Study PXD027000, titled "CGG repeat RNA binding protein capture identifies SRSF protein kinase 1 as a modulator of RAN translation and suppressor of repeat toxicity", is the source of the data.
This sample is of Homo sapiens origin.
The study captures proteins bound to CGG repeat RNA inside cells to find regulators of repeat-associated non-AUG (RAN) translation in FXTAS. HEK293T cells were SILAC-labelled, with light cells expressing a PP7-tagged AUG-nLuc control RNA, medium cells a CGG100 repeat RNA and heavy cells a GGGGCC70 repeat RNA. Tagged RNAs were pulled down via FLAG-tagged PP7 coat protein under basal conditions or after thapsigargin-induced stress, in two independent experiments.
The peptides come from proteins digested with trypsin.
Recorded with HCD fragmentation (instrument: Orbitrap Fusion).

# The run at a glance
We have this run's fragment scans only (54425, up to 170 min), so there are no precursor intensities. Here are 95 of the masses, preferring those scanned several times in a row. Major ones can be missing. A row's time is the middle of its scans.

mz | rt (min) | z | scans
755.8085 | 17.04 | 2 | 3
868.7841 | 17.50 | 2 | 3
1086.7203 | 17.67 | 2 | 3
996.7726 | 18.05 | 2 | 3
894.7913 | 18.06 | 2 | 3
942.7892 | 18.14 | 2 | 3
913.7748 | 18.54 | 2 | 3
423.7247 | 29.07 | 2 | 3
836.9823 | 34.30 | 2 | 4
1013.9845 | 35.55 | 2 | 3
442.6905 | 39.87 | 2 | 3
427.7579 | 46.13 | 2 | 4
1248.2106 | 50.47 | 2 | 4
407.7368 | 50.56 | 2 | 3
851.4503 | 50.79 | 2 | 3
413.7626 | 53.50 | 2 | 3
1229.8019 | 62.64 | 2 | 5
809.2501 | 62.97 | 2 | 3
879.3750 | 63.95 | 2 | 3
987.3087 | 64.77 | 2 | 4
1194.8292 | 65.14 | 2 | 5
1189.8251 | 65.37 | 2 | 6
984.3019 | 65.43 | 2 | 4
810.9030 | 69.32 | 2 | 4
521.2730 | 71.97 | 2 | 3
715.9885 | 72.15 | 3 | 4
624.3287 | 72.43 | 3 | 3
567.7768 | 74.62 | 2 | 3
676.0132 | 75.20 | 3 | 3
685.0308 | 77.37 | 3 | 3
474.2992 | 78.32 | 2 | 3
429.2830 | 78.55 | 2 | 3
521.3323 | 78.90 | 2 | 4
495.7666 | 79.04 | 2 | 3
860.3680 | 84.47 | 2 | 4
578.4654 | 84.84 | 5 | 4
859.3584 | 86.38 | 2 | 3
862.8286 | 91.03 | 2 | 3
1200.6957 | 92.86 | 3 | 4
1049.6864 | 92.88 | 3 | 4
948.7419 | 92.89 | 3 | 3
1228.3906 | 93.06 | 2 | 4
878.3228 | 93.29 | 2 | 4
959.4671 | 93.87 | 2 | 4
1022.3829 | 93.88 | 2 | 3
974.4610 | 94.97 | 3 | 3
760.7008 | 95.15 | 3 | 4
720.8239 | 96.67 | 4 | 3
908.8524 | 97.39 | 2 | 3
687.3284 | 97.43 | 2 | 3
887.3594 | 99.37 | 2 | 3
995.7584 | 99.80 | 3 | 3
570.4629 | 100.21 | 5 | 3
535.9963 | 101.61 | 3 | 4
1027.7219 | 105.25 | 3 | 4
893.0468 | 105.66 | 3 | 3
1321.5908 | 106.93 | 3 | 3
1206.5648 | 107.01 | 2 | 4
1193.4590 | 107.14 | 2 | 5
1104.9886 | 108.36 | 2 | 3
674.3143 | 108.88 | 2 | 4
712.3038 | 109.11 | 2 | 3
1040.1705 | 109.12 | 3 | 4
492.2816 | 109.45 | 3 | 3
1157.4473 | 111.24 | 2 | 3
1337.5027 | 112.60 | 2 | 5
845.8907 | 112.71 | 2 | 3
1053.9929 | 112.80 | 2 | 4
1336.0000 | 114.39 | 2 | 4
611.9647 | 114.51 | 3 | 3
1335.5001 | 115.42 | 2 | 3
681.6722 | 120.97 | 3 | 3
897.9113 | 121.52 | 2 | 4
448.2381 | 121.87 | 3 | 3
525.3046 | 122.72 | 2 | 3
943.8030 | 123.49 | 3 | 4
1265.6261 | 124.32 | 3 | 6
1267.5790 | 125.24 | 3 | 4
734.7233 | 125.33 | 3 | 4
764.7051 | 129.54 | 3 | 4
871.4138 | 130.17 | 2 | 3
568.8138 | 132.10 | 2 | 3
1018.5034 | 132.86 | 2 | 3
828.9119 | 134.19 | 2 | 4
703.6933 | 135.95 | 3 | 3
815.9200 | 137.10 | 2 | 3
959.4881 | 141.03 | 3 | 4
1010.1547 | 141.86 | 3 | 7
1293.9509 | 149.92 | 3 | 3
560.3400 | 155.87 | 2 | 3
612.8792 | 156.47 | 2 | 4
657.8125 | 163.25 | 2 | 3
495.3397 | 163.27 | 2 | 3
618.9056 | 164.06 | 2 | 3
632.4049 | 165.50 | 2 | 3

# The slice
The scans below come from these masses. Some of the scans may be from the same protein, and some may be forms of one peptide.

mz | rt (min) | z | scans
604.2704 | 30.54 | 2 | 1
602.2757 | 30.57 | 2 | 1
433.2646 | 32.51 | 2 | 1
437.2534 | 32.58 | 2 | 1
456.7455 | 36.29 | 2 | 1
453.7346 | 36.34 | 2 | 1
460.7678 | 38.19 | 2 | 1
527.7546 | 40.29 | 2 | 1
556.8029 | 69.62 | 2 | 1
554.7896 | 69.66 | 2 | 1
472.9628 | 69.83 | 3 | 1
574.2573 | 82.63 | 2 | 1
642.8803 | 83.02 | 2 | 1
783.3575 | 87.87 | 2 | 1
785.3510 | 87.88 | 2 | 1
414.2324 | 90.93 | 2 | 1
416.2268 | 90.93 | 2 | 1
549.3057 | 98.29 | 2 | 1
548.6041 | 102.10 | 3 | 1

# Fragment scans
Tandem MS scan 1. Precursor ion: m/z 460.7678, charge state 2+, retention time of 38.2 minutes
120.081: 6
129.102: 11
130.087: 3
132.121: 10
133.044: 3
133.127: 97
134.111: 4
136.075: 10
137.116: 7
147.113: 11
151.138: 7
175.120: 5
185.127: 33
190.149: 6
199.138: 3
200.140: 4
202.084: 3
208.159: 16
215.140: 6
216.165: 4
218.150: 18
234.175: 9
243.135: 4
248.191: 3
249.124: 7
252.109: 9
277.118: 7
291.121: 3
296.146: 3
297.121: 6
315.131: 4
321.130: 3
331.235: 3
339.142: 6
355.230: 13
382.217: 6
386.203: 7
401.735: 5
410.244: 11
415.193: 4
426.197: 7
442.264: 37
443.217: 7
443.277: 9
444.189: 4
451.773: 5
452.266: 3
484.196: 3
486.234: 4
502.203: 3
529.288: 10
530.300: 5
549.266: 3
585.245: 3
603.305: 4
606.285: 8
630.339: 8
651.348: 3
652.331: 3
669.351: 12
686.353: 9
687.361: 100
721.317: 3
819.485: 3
Peptide call: TK[Label:2H(4)]GTSSFGK[Label:2H(4)]
Confidence: 0.99
Also possible: none close
Source protein: Large ribosomal subunit protein eL37 (RPL37, P61927)
Ions assigned:
120.081	imm(F)
133.127	y_1-H2O
134.111	y_1-NH3
151.138	y_1
190.149	y_2-H2O
208.159	y_2
216.165	b_2-H2O
234.175	b_2
355.230	y_3
401.735	y_8-NH3(2+)
410.244	y_8(2+)
442.264	y_4
529.288	y_5
630.339	y_6
669.351	y_7-H2O
687.361	y_7
819.485	y_8

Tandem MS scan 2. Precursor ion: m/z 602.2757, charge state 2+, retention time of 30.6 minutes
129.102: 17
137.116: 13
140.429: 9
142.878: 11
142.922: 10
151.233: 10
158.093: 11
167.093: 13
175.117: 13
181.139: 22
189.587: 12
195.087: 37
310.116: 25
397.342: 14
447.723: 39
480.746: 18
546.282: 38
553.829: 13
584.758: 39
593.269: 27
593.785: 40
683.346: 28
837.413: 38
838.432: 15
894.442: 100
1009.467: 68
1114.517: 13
Peptide call: GHDGPGHGGGGHR[Label:13C(6)]
Confidence: 0.99
Also possible: none close
Source protein: Serine/threonine-protein phosphatase 1 regulatory subunit 10 (PPP1R10, Q96QC0)
Ions assigned:
167.093	a_2
181.139	y_1
195.087	b_2
310.116	b_3
447.723	y_10(2+)
546.282	y_6
593.269	parent-H2O(2+)
683.346	y_7
837.413	y_9
894.442	y_10
1009.467	y_11

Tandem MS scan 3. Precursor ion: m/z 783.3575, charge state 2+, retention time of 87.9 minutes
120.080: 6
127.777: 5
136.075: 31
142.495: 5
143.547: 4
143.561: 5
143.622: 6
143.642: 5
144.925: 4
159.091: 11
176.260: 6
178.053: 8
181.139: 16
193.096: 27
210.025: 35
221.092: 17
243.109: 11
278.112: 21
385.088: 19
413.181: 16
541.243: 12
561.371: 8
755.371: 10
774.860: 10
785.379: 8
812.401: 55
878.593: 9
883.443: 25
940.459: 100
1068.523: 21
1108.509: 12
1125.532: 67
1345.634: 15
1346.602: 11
Peptide call: GYGYGQGAGTLNMDR[Label:13C(6)]
Confidence: 0.99
Also possible: none close
Source protein: Cysteine and glycine-rich protein 2 (CSRP2, Q16527)
Ions assigned:
136.075	imm(Y)
181.139	y_1
193.096	a_2
221.092	b_2
243.109	internal GQG
278.112	b_3
541.243	y_4
755.371	y_6
774.860	parent-NH3(2+)
812.401	y_7
883.443	y_8
940.459	y_9
1068.523	y_10
1108.509	y_11-NH3
1125.532	y_11
1345.634	y_13

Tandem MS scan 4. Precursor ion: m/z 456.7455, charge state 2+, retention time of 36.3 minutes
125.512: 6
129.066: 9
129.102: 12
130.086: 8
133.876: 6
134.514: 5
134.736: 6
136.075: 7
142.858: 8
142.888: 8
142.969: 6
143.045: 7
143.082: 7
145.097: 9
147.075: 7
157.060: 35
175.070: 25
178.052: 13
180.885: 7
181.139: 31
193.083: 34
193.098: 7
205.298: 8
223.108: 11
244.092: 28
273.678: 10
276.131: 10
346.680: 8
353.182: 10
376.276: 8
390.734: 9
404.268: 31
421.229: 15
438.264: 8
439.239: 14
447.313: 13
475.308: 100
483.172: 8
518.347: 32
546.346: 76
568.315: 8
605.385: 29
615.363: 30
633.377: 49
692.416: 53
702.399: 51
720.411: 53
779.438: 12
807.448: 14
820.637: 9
Peptide call: R[Label:13C(6)]AAVAASSSS
Confidence: 0.99
Also possible: none close
Source protein: Large ribosomal subunit protein eL37 (RPL37, P61927)
Ions assigned:
143.082	internal AA
175.070	y_2-H2O
193.083	y_2
273.678	b_6(2+)
376.276	a_4
404.268	b_4
447.313	a_5
475.308	b_5
546.346	b_6
605.385	a_7
615.363	b_7-H2O
633.377	b_7
692.416	a_8
702.399	b_8-H2O
720.411	b_8
807.448	b_9

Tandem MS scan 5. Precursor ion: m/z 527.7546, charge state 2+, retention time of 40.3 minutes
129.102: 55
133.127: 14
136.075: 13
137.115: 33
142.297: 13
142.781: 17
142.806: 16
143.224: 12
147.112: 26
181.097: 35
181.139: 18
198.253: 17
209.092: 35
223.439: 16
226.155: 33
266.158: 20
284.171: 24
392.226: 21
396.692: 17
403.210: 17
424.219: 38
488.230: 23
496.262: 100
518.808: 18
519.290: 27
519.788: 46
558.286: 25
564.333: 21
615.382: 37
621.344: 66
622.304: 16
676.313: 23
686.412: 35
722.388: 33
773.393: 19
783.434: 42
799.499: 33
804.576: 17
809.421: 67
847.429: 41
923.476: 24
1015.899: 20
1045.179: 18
Peptide call: MNSTGGQTPR[Label:13C(6)]
Confidence: 0.99
Also possible: none close
Source protein: Protein IWS1 homolog (IWS1, Q96ST2)
Ions assigned:
181.139	y_1
621.344	y_6
722.388	y_7
809.421	y_8
923.476	y_9

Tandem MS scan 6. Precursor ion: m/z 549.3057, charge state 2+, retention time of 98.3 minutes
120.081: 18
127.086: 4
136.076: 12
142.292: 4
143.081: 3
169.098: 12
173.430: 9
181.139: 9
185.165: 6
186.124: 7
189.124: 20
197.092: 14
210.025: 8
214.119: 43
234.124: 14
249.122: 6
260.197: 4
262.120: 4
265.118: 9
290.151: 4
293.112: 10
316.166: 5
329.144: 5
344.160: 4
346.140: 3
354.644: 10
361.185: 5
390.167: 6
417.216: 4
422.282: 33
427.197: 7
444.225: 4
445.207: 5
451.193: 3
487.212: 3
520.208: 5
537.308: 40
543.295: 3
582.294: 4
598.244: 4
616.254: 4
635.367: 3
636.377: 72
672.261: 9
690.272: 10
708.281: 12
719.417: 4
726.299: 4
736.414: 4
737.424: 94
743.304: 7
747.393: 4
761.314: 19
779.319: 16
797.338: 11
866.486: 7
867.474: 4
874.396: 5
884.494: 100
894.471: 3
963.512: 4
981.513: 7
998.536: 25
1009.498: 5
Peptide call: VNFTVDQIR[Label:13C(6)]
Confidence: 0.99
Also possible: none close
Source protein: Elongation factor 2 (EEF2, P13639)
Ions assigned:
120.081	imm(F)
181.139	y_1
186.124	a_2
197.092	b_2-NH3
214.119	b_2
234.124	internal NF-CO
249.122	internal FT
262.120	internal NF
344.160	b_3-NH3
361.185	b_3
422.282	y_3
444.225	b_4-H2O
445.207	b_4-NH3
537.308	y_4
543.295	b_5-H2O
636.377	y_5
719.417	y_6-H2O
737.424	y_6
866.486	y_7-H2O
867.474	y_7-NH3
884.494	y_7
981.513	y_8-NH3
998.536	y_8

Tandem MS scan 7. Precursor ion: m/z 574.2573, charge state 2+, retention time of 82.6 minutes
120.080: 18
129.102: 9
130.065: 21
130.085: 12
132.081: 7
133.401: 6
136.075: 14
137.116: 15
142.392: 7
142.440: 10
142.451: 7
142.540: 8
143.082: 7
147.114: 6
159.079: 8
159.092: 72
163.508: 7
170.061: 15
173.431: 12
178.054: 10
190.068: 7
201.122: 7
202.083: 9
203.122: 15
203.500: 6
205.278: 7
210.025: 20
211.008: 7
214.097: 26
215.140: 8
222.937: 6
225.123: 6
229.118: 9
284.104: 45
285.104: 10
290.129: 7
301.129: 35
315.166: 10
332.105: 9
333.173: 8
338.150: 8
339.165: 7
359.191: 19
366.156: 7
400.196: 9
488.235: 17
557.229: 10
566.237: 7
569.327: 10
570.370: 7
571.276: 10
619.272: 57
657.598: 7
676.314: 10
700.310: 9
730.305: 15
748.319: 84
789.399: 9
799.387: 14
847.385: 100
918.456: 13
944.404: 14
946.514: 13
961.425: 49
Peptide call: WNVEMESSR[Label:13C(6)15N(4)]
Confidence: 0.99
Also possible: none close
Source protein: Protein IWS1 homolog (IWS1, Q96ST2)
Ions assigned:
159.092	imm(W)
201.122	internal VE-CO
229.118	internal VE
284.104	b_2-NH3
301.129	b_2
359.191	y_3
400.196	b_3
488.235	y_4
619.272	y_5
730.305	y_6-H2O
748.319	y_6
847.385	y_7
944.404	y_8-NH3
961.425	y_8

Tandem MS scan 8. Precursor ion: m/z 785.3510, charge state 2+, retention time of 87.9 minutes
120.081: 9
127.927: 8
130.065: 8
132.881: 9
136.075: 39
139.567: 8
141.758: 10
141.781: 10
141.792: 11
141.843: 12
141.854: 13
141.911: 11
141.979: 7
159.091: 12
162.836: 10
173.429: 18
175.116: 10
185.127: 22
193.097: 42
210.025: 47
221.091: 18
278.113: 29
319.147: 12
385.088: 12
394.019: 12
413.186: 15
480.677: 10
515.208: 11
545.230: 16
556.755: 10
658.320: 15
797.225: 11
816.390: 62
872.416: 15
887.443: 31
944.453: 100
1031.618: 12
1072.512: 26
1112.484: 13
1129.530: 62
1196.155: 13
Compared with scan 3, the neutral mass is about 3.99 Da heavier. Recurring here: scan 3's b_2 and b_3. Moved by the same mass: scan 3's y_1 to 185.127, y_4 to 545.230, y_7 to 816.390, y_9 to 944.453, y_10 to 1072.512.
Peptide call: GYGYGQGAGTLNMDR[Label:13C(6)15N(4)]
Confidence: 0.99
Also possible: none close
Source protein: Cysteine and glycine-rich protein 2 (CSRP2, Q16527)
Ions assigned:
136.075	imm(Y)
185.127	y_1
193.097	a_2
221.091	b_2
278.113	b_3
413.186	y_3-H2O
545.230	y_4
556.755	y_11-NH3(2+)
658.320	y_5
816.390	y_7
944.453	y_9
1072.512	y_10
1129.530	y_11

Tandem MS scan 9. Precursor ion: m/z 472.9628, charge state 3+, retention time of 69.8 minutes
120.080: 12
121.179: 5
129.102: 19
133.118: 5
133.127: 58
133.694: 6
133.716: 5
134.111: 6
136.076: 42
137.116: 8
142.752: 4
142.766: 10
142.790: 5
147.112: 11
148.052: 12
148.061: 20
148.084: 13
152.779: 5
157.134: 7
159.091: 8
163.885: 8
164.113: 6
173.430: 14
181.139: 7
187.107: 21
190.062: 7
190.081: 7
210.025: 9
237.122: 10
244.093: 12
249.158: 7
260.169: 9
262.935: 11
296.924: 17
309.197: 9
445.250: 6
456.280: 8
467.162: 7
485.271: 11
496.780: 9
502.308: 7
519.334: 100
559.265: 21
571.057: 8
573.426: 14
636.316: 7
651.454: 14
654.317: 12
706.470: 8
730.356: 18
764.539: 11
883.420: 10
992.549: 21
Peptide call: K[Label:2H(4)]EDLYLK[Label:2H(4)]PIQR[Label:13C(6)]
Confidence: 0.99
Also possible: none close
Source protein: Elongation factor 2 (EEF2, P13639)
Ions assigned:
136.076	imm(Y)
164.113	y_1-NH3
181.139	y_1
260.169	y_4(2+)
309.197	y_2
502.308	y_4-NH3
519.334	y_4
636.316	b_5-NH3
651.454	y_5
764.539	y_6

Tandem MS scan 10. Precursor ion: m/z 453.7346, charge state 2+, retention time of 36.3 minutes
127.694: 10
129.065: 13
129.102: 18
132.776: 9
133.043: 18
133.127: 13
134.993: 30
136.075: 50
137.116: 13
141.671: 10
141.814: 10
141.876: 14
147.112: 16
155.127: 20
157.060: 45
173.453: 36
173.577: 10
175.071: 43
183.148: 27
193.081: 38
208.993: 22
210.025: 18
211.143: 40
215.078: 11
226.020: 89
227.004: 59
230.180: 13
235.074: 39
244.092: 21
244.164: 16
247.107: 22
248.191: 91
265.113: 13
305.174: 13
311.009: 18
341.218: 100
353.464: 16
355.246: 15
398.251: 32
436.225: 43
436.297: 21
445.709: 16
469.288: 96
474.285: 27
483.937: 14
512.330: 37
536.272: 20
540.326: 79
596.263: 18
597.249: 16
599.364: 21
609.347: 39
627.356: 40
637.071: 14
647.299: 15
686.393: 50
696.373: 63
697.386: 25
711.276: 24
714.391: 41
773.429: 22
Against scan 4, the neutral mass is about 6.02 Da lighter. Shared peaks include that scan's y_2. Moved by the same mass: that scan's b_4 to 398.251, b_5 to 469.288, b_6 to 540.326, b_7 to 627.356, b_8 to 714.391.
Peptide call: RAAVAASSSS
Confidence: 0.98
Also possible: none close
Source protein: Large ribosomal subunit protein eL37 (RPL37, P61927)
Ions assigned:
175.071	y_2-H2O
193.081	y_2
305.174	b_7-H2O(2+)
398.251	b_4
469.288	b_5
512.330	a_6
540.326	b_6
599.364	a_7
609.347	b_7-H2O
627.356	b_7
686.393	a_8
696.373	b_8-H2O
714.391	b_8

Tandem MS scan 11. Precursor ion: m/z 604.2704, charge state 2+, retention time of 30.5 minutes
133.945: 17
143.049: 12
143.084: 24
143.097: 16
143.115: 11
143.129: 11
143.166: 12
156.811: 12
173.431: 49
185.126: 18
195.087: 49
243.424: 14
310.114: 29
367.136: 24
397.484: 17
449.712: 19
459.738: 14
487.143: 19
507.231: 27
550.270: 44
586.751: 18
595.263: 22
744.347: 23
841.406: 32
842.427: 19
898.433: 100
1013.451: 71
Relative to scan 2, this peptide measures about 3.99 Da heavier. The peaks in common include that scan's b_2 and b_3. Moved by the same mass, divided by the ion's charge: scan 2's y_1 to 185.126, y_6 to 550.270, y_9 to 841.406, y_10 to 898.433, y_10(2+) to 449.712.
Peptide call: GHDGPGHGGGGHR[Label:13C(6)15N(4)]
Confidence: 0.99
Also possible: none close
Source protein: Serine/threonine-protein phosphatase 1 regulatory subunit 10 (PPP1R10, Q96QC0)
Ions assigned:
185.126	y_1
195.087	b_2
310.114	b_3
367.136	b_4
449.712	y_10(2+)
507.231	y_11(2+)
550.270	y_6
595.263	parent-H2O(2+)
744.347	y_8
841.406	y_9
898.433	y_10
1013.451	y_11

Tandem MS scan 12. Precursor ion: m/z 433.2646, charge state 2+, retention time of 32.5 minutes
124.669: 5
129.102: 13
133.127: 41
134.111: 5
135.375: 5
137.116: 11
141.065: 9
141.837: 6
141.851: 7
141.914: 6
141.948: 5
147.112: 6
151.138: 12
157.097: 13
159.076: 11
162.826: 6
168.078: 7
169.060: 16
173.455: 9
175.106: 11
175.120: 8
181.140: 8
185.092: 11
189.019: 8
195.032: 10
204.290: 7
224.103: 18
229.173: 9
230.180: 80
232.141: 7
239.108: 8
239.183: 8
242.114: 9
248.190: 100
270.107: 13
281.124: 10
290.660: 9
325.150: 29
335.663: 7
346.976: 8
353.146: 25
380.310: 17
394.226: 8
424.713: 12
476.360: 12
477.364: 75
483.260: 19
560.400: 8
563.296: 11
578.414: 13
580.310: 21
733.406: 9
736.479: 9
Peptide call: EGTTPK[Label:2H(4)]PK[Label:2H(4)]
Confidence: 0.99
Also possible: none close
Source protein: Large ribosomal subunit protein eL37 (RPL37, P61927)
Ions assigned:
133.127	y_1-H2O
134.111	y_1-NH3
151.138	y_1
159.076	a_2
169.060	b_2-H2O
230.180	y_2-H2O
239.183	y_4(2+)
248.190	y_2
270.107	b_3-H2O
380.310	y_3
477.364	y_4
560.400	y_5-H2O
578.414	y_5
736.479	y_7

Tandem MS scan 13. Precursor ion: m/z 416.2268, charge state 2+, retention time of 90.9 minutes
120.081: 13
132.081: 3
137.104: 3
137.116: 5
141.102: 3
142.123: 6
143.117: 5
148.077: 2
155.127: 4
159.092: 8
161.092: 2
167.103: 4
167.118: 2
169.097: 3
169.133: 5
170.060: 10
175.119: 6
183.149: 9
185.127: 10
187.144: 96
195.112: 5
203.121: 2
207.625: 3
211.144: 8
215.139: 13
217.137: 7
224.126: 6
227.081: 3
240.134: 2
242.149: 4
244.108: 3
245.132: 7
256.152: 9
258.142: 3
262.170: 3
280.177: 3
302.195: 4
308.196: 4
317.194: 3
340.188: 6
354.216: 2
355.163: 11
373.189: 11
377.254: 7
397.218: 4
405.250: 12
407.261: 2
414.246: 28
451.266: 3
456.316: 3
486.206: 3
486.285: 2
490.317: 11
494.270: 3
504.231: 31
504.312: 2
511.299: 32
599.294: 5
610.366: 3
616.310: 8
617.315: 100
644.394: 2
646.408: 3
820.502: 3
Peptide call: TILMMGR[Label:13C(6)15N(4)]
Confidence: 0.99
Also possible: none close
Source protein: Elongation factor 2 (EEF2, P13639)
Ions assigned:
167.118	y_1-H2O
185.127	y_1
187.144	a_2
215.139	b_2
217.137	internal LM-CO
242.149	y_2
244.108	y_4-NH3(2+)
245.132	internal LM
373.189	y_3
504.231	y_4
617.315	y_5

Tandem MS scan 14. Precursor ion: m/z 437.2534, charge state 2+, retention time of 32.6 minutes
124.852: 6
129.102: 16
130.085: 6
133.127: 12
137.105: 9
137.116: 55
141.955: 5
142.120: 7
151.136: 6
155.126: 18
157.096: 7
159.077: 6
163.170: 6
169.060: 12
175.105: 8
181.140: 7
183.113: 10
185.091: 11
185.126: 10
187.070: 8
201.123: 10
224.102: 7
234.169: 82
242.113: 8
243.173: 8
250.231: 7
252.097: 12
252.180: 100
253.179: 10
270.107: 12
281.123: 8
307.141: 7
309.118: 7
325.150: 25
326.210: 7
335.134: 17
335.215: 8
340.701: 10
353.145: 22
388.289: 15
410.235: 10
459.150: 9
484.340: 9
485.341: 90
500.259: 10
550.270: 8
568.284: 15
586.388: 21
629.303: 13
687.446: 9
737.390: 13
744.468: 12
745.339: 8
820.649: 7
Relative to scan 12, this peptide measures about 7.98 Da heavier. Moved by the same mass, divided by the ion's charge: scan 12's y_3 to 388.289, y_4 to 485.341, y_4(2+) to 243.173, y_5 to 586.388, y_7 to 744.468.
Peptide call: EGTTPK[Label:13C(6)15N(2)]PK[Label:13C(6)15N(2)]
Confidence: 0.99
Also possible: none close
Source protein: Large ribosomal subunit protein eL37 (RPL37, P61927)
Ions assigned:
137.116	y_1-H2O
155.126	y_1
159.077	a_2
169.060	b_2-H2O
187.070	b_2
234.169	y_2-H2O
243.173	y_4(2+)
252.180	y_2
270.107	b_3-H2O
335.215	y_6-H2O(2+)
388.289	y_3
485.341	y_4
586.388	y_5
687.446	y_6
744.468	y_7

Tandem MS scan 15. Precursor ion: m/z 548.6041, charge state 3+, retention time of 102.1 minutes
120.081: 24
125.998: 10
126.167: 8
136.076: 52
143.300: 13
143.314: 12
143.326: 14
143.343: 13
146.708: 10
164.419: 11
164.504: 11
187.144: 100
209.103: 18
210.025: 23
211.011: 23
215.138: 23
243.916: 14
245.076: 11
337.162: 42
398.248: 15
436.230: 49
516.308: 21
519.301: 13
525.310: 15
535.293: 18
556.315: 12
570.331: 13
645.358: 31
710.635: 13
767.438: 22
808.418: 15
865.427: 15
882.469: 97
Peptide call: AHQVVEDGYEFFAK[Label:2H(4)]
Confidence: 0.99
Also possible: none close
Source protein: Serine/threonine-protein phosphatase PP1-alpha catalytic subunit (PPP1CA, P62136) (or a close relative)
Ions assigned:
120.081	imm(F)
136.076	imm(Y)
209.103	b_2
337.162	b_3
436.230	b_4
516.308	y_4
535.293	b_5
645.358	y_5
808.418	y_6
865.427	y_7

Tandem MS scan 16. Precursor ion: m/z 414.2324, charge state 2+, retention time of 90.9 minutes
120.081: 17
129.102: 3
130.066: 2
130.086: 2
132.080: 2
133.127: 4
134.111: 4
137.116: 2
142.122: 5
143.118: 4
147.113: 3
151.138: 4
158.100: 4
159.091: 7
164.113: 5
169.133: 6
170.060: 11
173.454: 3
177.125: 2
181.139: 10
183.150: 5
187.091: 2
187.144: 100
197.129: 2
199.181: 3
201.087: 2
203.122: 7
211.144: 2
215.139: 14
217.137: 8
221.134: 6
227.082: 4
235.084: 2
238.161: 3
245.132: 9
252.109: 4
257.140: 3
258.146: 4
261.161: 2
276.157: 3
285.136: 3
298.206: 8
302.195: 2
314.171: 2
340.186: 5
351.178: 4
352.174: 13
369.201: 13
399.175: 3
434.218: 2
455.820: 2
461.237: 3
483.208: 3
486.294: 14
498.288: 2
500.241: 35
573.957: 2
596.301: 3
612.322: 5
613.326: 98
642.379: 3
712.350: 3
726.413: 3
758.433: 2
Compared with scan 13, this peptide measures about 3.99 Da lighter. Recurring here: that scan's b_2. Shifted by that mass: scan 13's y_1 to 181.139, y_2 to 238.161, y_3 to 369.201, y_4 to 500.241, y_5 to 613.326.
Peptide call: TILMMGR[Label:13C(6)]
Confidence: 0.99
Also possible: none close
Source protein: Elongation factor 2 (EEF2, P13639)
Ions assigned:
164.113	y_1-NH3
181.139	y_1
187.144	a_2
197.129	b_2-H2O
215.139	b_2
217.137	internal LM-CO
221.134	y_2-NH3
238.161	y_2
245.132	internal LM
352.174	y_3-NH3
369.201	y_3
500.241	y_4
596.301	y_5-NH3
613.326	y_5
726.413	y_6

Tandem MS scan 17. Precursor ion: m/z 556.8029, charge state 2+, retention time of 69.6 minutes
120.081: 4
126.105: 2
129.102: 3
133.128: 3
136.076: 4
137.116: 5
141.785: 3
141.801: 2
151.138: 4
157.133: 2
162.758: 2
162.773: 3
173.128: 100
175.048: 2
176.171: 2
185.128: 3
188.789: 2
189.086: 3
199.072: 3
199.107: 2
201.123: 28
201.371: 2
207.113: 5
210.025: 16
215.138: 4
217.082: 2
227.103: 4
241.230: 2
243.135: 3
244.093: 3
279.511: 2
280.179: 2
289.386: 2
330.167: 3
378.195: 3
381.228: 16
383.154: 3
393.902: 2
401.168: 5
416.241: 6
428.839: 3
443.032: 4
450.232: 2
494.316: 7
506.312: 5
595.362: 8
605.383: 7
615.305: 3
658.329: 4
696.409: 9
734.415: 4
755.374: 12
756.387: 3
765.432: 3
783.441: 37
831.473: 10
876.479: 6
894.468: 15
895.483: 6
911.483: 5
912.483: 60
Peptide call: SLESTTLTEK[Label:2H(4)]
Confidence: 0.99
Also possible: none close
Source protein: Cysteine and glycine-rich protein 2 (CSRP2, Q16527)
Ions assigned:
133.128	y_1-H2O
151.138	y_1
173.128	a_2
189.086	internal ST
199.072	internal ES-H2O
201.123	b_2
215.138	internal TL
217.082	internal ES
243.135	internal LE
280.179	y_2
330.167	b_3
381.228	y_3
494.316	y_4
595.362	y_5
696.409	y_6
765.432	y_7-H2O
783.441	y_7
894.468	y_8-H2O
912.483	y_8

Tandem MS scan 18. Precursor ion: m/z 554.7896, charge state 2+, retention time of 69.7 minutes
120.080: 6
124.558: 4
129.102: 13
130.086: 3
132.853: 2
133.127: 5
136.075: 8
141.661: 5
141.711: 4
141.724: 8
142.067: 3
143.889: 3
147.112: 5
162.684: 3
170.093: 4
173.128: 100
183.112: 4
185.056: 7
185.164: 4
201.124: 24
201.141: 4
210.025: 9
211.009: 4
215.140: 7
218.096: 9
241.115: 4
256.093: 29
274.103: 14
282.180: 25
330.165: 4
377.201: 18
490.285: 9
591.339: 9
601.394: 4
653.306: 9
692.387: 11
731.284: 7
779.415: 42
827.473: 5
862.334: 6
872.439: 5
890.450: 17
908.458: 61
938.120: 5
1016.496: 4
Relative to scan 17, this peptide measures about 4.03 Da lighter. Recurring here: that scan's b_2 and b_3. Shifted by that mass: scan 17's y_1 to 147.112, y_3 to 377.201, y_4 to 490.285, y_5 to 591.339, y_6 to 692.387.
Peptide call: SLESTTLTEK
Confidence: 0.99
Also possible: none close
Source protein: Cysteine and glycine-rich protein 2 (CSRP2, Q16527)
Ions assigned:
129.102	y_1-H2O
130.086	y_1-NH3
147.112	y_1
173.128	a_2
183.112	b_2-H2O
201.124	b_2
215.140	internal TL
330.165	b_3
377.201	y_3
490.285	y_4
591.339	y_5
692.387	y_6
779.415	y_7
890.450	y_8-H2O
908.458	y_8

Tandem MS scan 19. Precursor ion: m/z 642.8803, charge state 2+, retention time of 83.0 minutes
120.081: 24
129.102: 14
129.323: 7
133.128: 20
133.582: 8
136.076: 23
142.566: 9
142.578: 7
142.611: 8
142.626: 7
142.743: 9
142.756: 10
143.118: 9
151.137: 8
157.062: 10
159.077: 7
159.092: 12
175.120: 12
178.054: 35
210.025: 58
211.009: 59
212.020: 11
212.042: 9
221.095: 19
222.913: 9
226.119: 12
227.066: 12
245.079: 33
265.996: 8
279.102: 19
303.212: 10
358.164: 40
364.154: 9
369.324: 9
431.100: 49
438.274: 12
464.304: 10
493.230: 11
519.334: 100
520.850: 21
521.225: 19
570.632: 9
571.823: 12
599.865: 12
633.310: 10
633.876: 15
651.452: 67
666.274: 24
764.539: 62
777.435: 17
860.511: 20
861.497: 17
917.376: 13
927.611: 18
Against scan 9, this peptide measures about 132.12 Da lighter. Recurring here: that scan's y_4, y_5 and y_6.
Peptide call: EDLYLK[Label:2H(4)]PIQR[Label:13C(6)]
Confidence: 0.99
Also possible: none close
Source protein: Elongation factor 2 (EEF2, P13639)
Ions assigned:
136.076	imm(Y)
227.066	b_2-H2O
245.079	b_2
358.164	b_3
464.304	y_7(2+)
493.230	a_4
519.334	y_4
520.850	y_8(2+)
521.225	b_4
633.876	parent-H2O(2+)
651.452	y_5
764.539	y_6
927.611	y_7

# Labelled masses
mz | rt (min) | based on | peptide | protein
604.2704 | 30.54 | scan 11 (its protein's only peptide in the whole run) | GHDGPGHGGGGHR[Label:13C(6)15N(4)] | PPP1R10 (rests on one peptide)
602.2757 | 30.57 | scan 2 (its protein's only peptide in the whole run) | GHDGPGHGGGGHR[Label:13C(6)] | PPP1R10 (rests on one peptide)
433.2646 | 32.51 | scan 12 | EGTTPK[Label:2H(4)]PK[Label:2H(4)] | RPL37
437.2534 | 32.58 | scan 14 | EGTTPK[Label:13C(6)15N(2)]PK[Label:13C(6)15N(2)] | RPL37
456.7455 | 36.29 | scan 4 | R[Label:13C(6)]AAVAASSSS | RPL37
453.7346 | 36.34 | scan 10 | RAAVAASSSS | RPL37
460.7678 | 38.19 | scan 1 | TK[Label:2H(4)]GTSSFGK[Label:2H(4)] | RPL37
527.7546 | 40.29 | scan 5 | MNSTGGQTPR[Label:13C(6)] | IWS1
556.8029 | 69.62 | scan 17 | SLESTTLTEK[Label:2H(4)] | CSRP2
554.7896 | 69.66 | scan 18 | SLESTTLTEK | CSRP2
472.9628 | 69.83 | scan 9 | K[Label:2H(4)]EDLYLK[Label:2H(4)]PIQR[Label:13C(6)] | EEF2
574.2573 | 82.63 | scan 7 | WNVEMESSR[Label:13C(6)15N(4)] | IWS1
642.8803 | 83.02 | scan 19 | EDLYLK[Label:2H(4)]PIQR[Label:13C(6)] | EEF2
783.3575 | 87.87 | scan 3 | GYGYGQGAGTLNMDR[Label:13C(6)] | CSRP2
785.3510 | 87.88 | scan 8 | GYGYGQGAGTLNMDR[Label:13C(6)15N(4)] | CSRP2
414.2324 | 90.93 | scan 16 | TILMMGR[Label:13C(6)] | EEF2
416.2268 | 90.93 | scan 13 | TILMMGR[Label:13C(6)15N(4)] | EEF2
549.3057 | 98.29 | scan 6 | VNFTVDQIR[Label:13C(6)] | EEF2
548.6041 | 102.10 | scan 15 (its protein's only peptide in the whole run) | AHQVVEDGYEFFAK[Label:2H(4)] | PPP1CA (or a close relative) (rests on one peptide)

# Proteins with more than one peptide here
- Scans 1, 4, 10, 12 and 14: 3 peptides of Large ribosomal subunit protein eL37 (RPL37, P61927). These scans cover residues 2-10 and 80-97 of its 97 residues.
- Scans 3, 8, 17 and 18: 2 peptides of Cysteine and glycine-rich protein 2 (CSRP2, Q16527). These scans cover residues 70-84 and 152-161 of its 193 residues.
- Scans 5 and 7: 2 peptides of Protein IWS1 homolog (IWS1, Q96ST2). These scans cover residues 718-727 and 768-776 of its 819 residues.
- Scans 6, 9, 13, 16 and 19: 4 peptides of Elongation factor 2 (EEF2, P13639). These scans cover residues 2-10 and 439-456 of its 858 residues.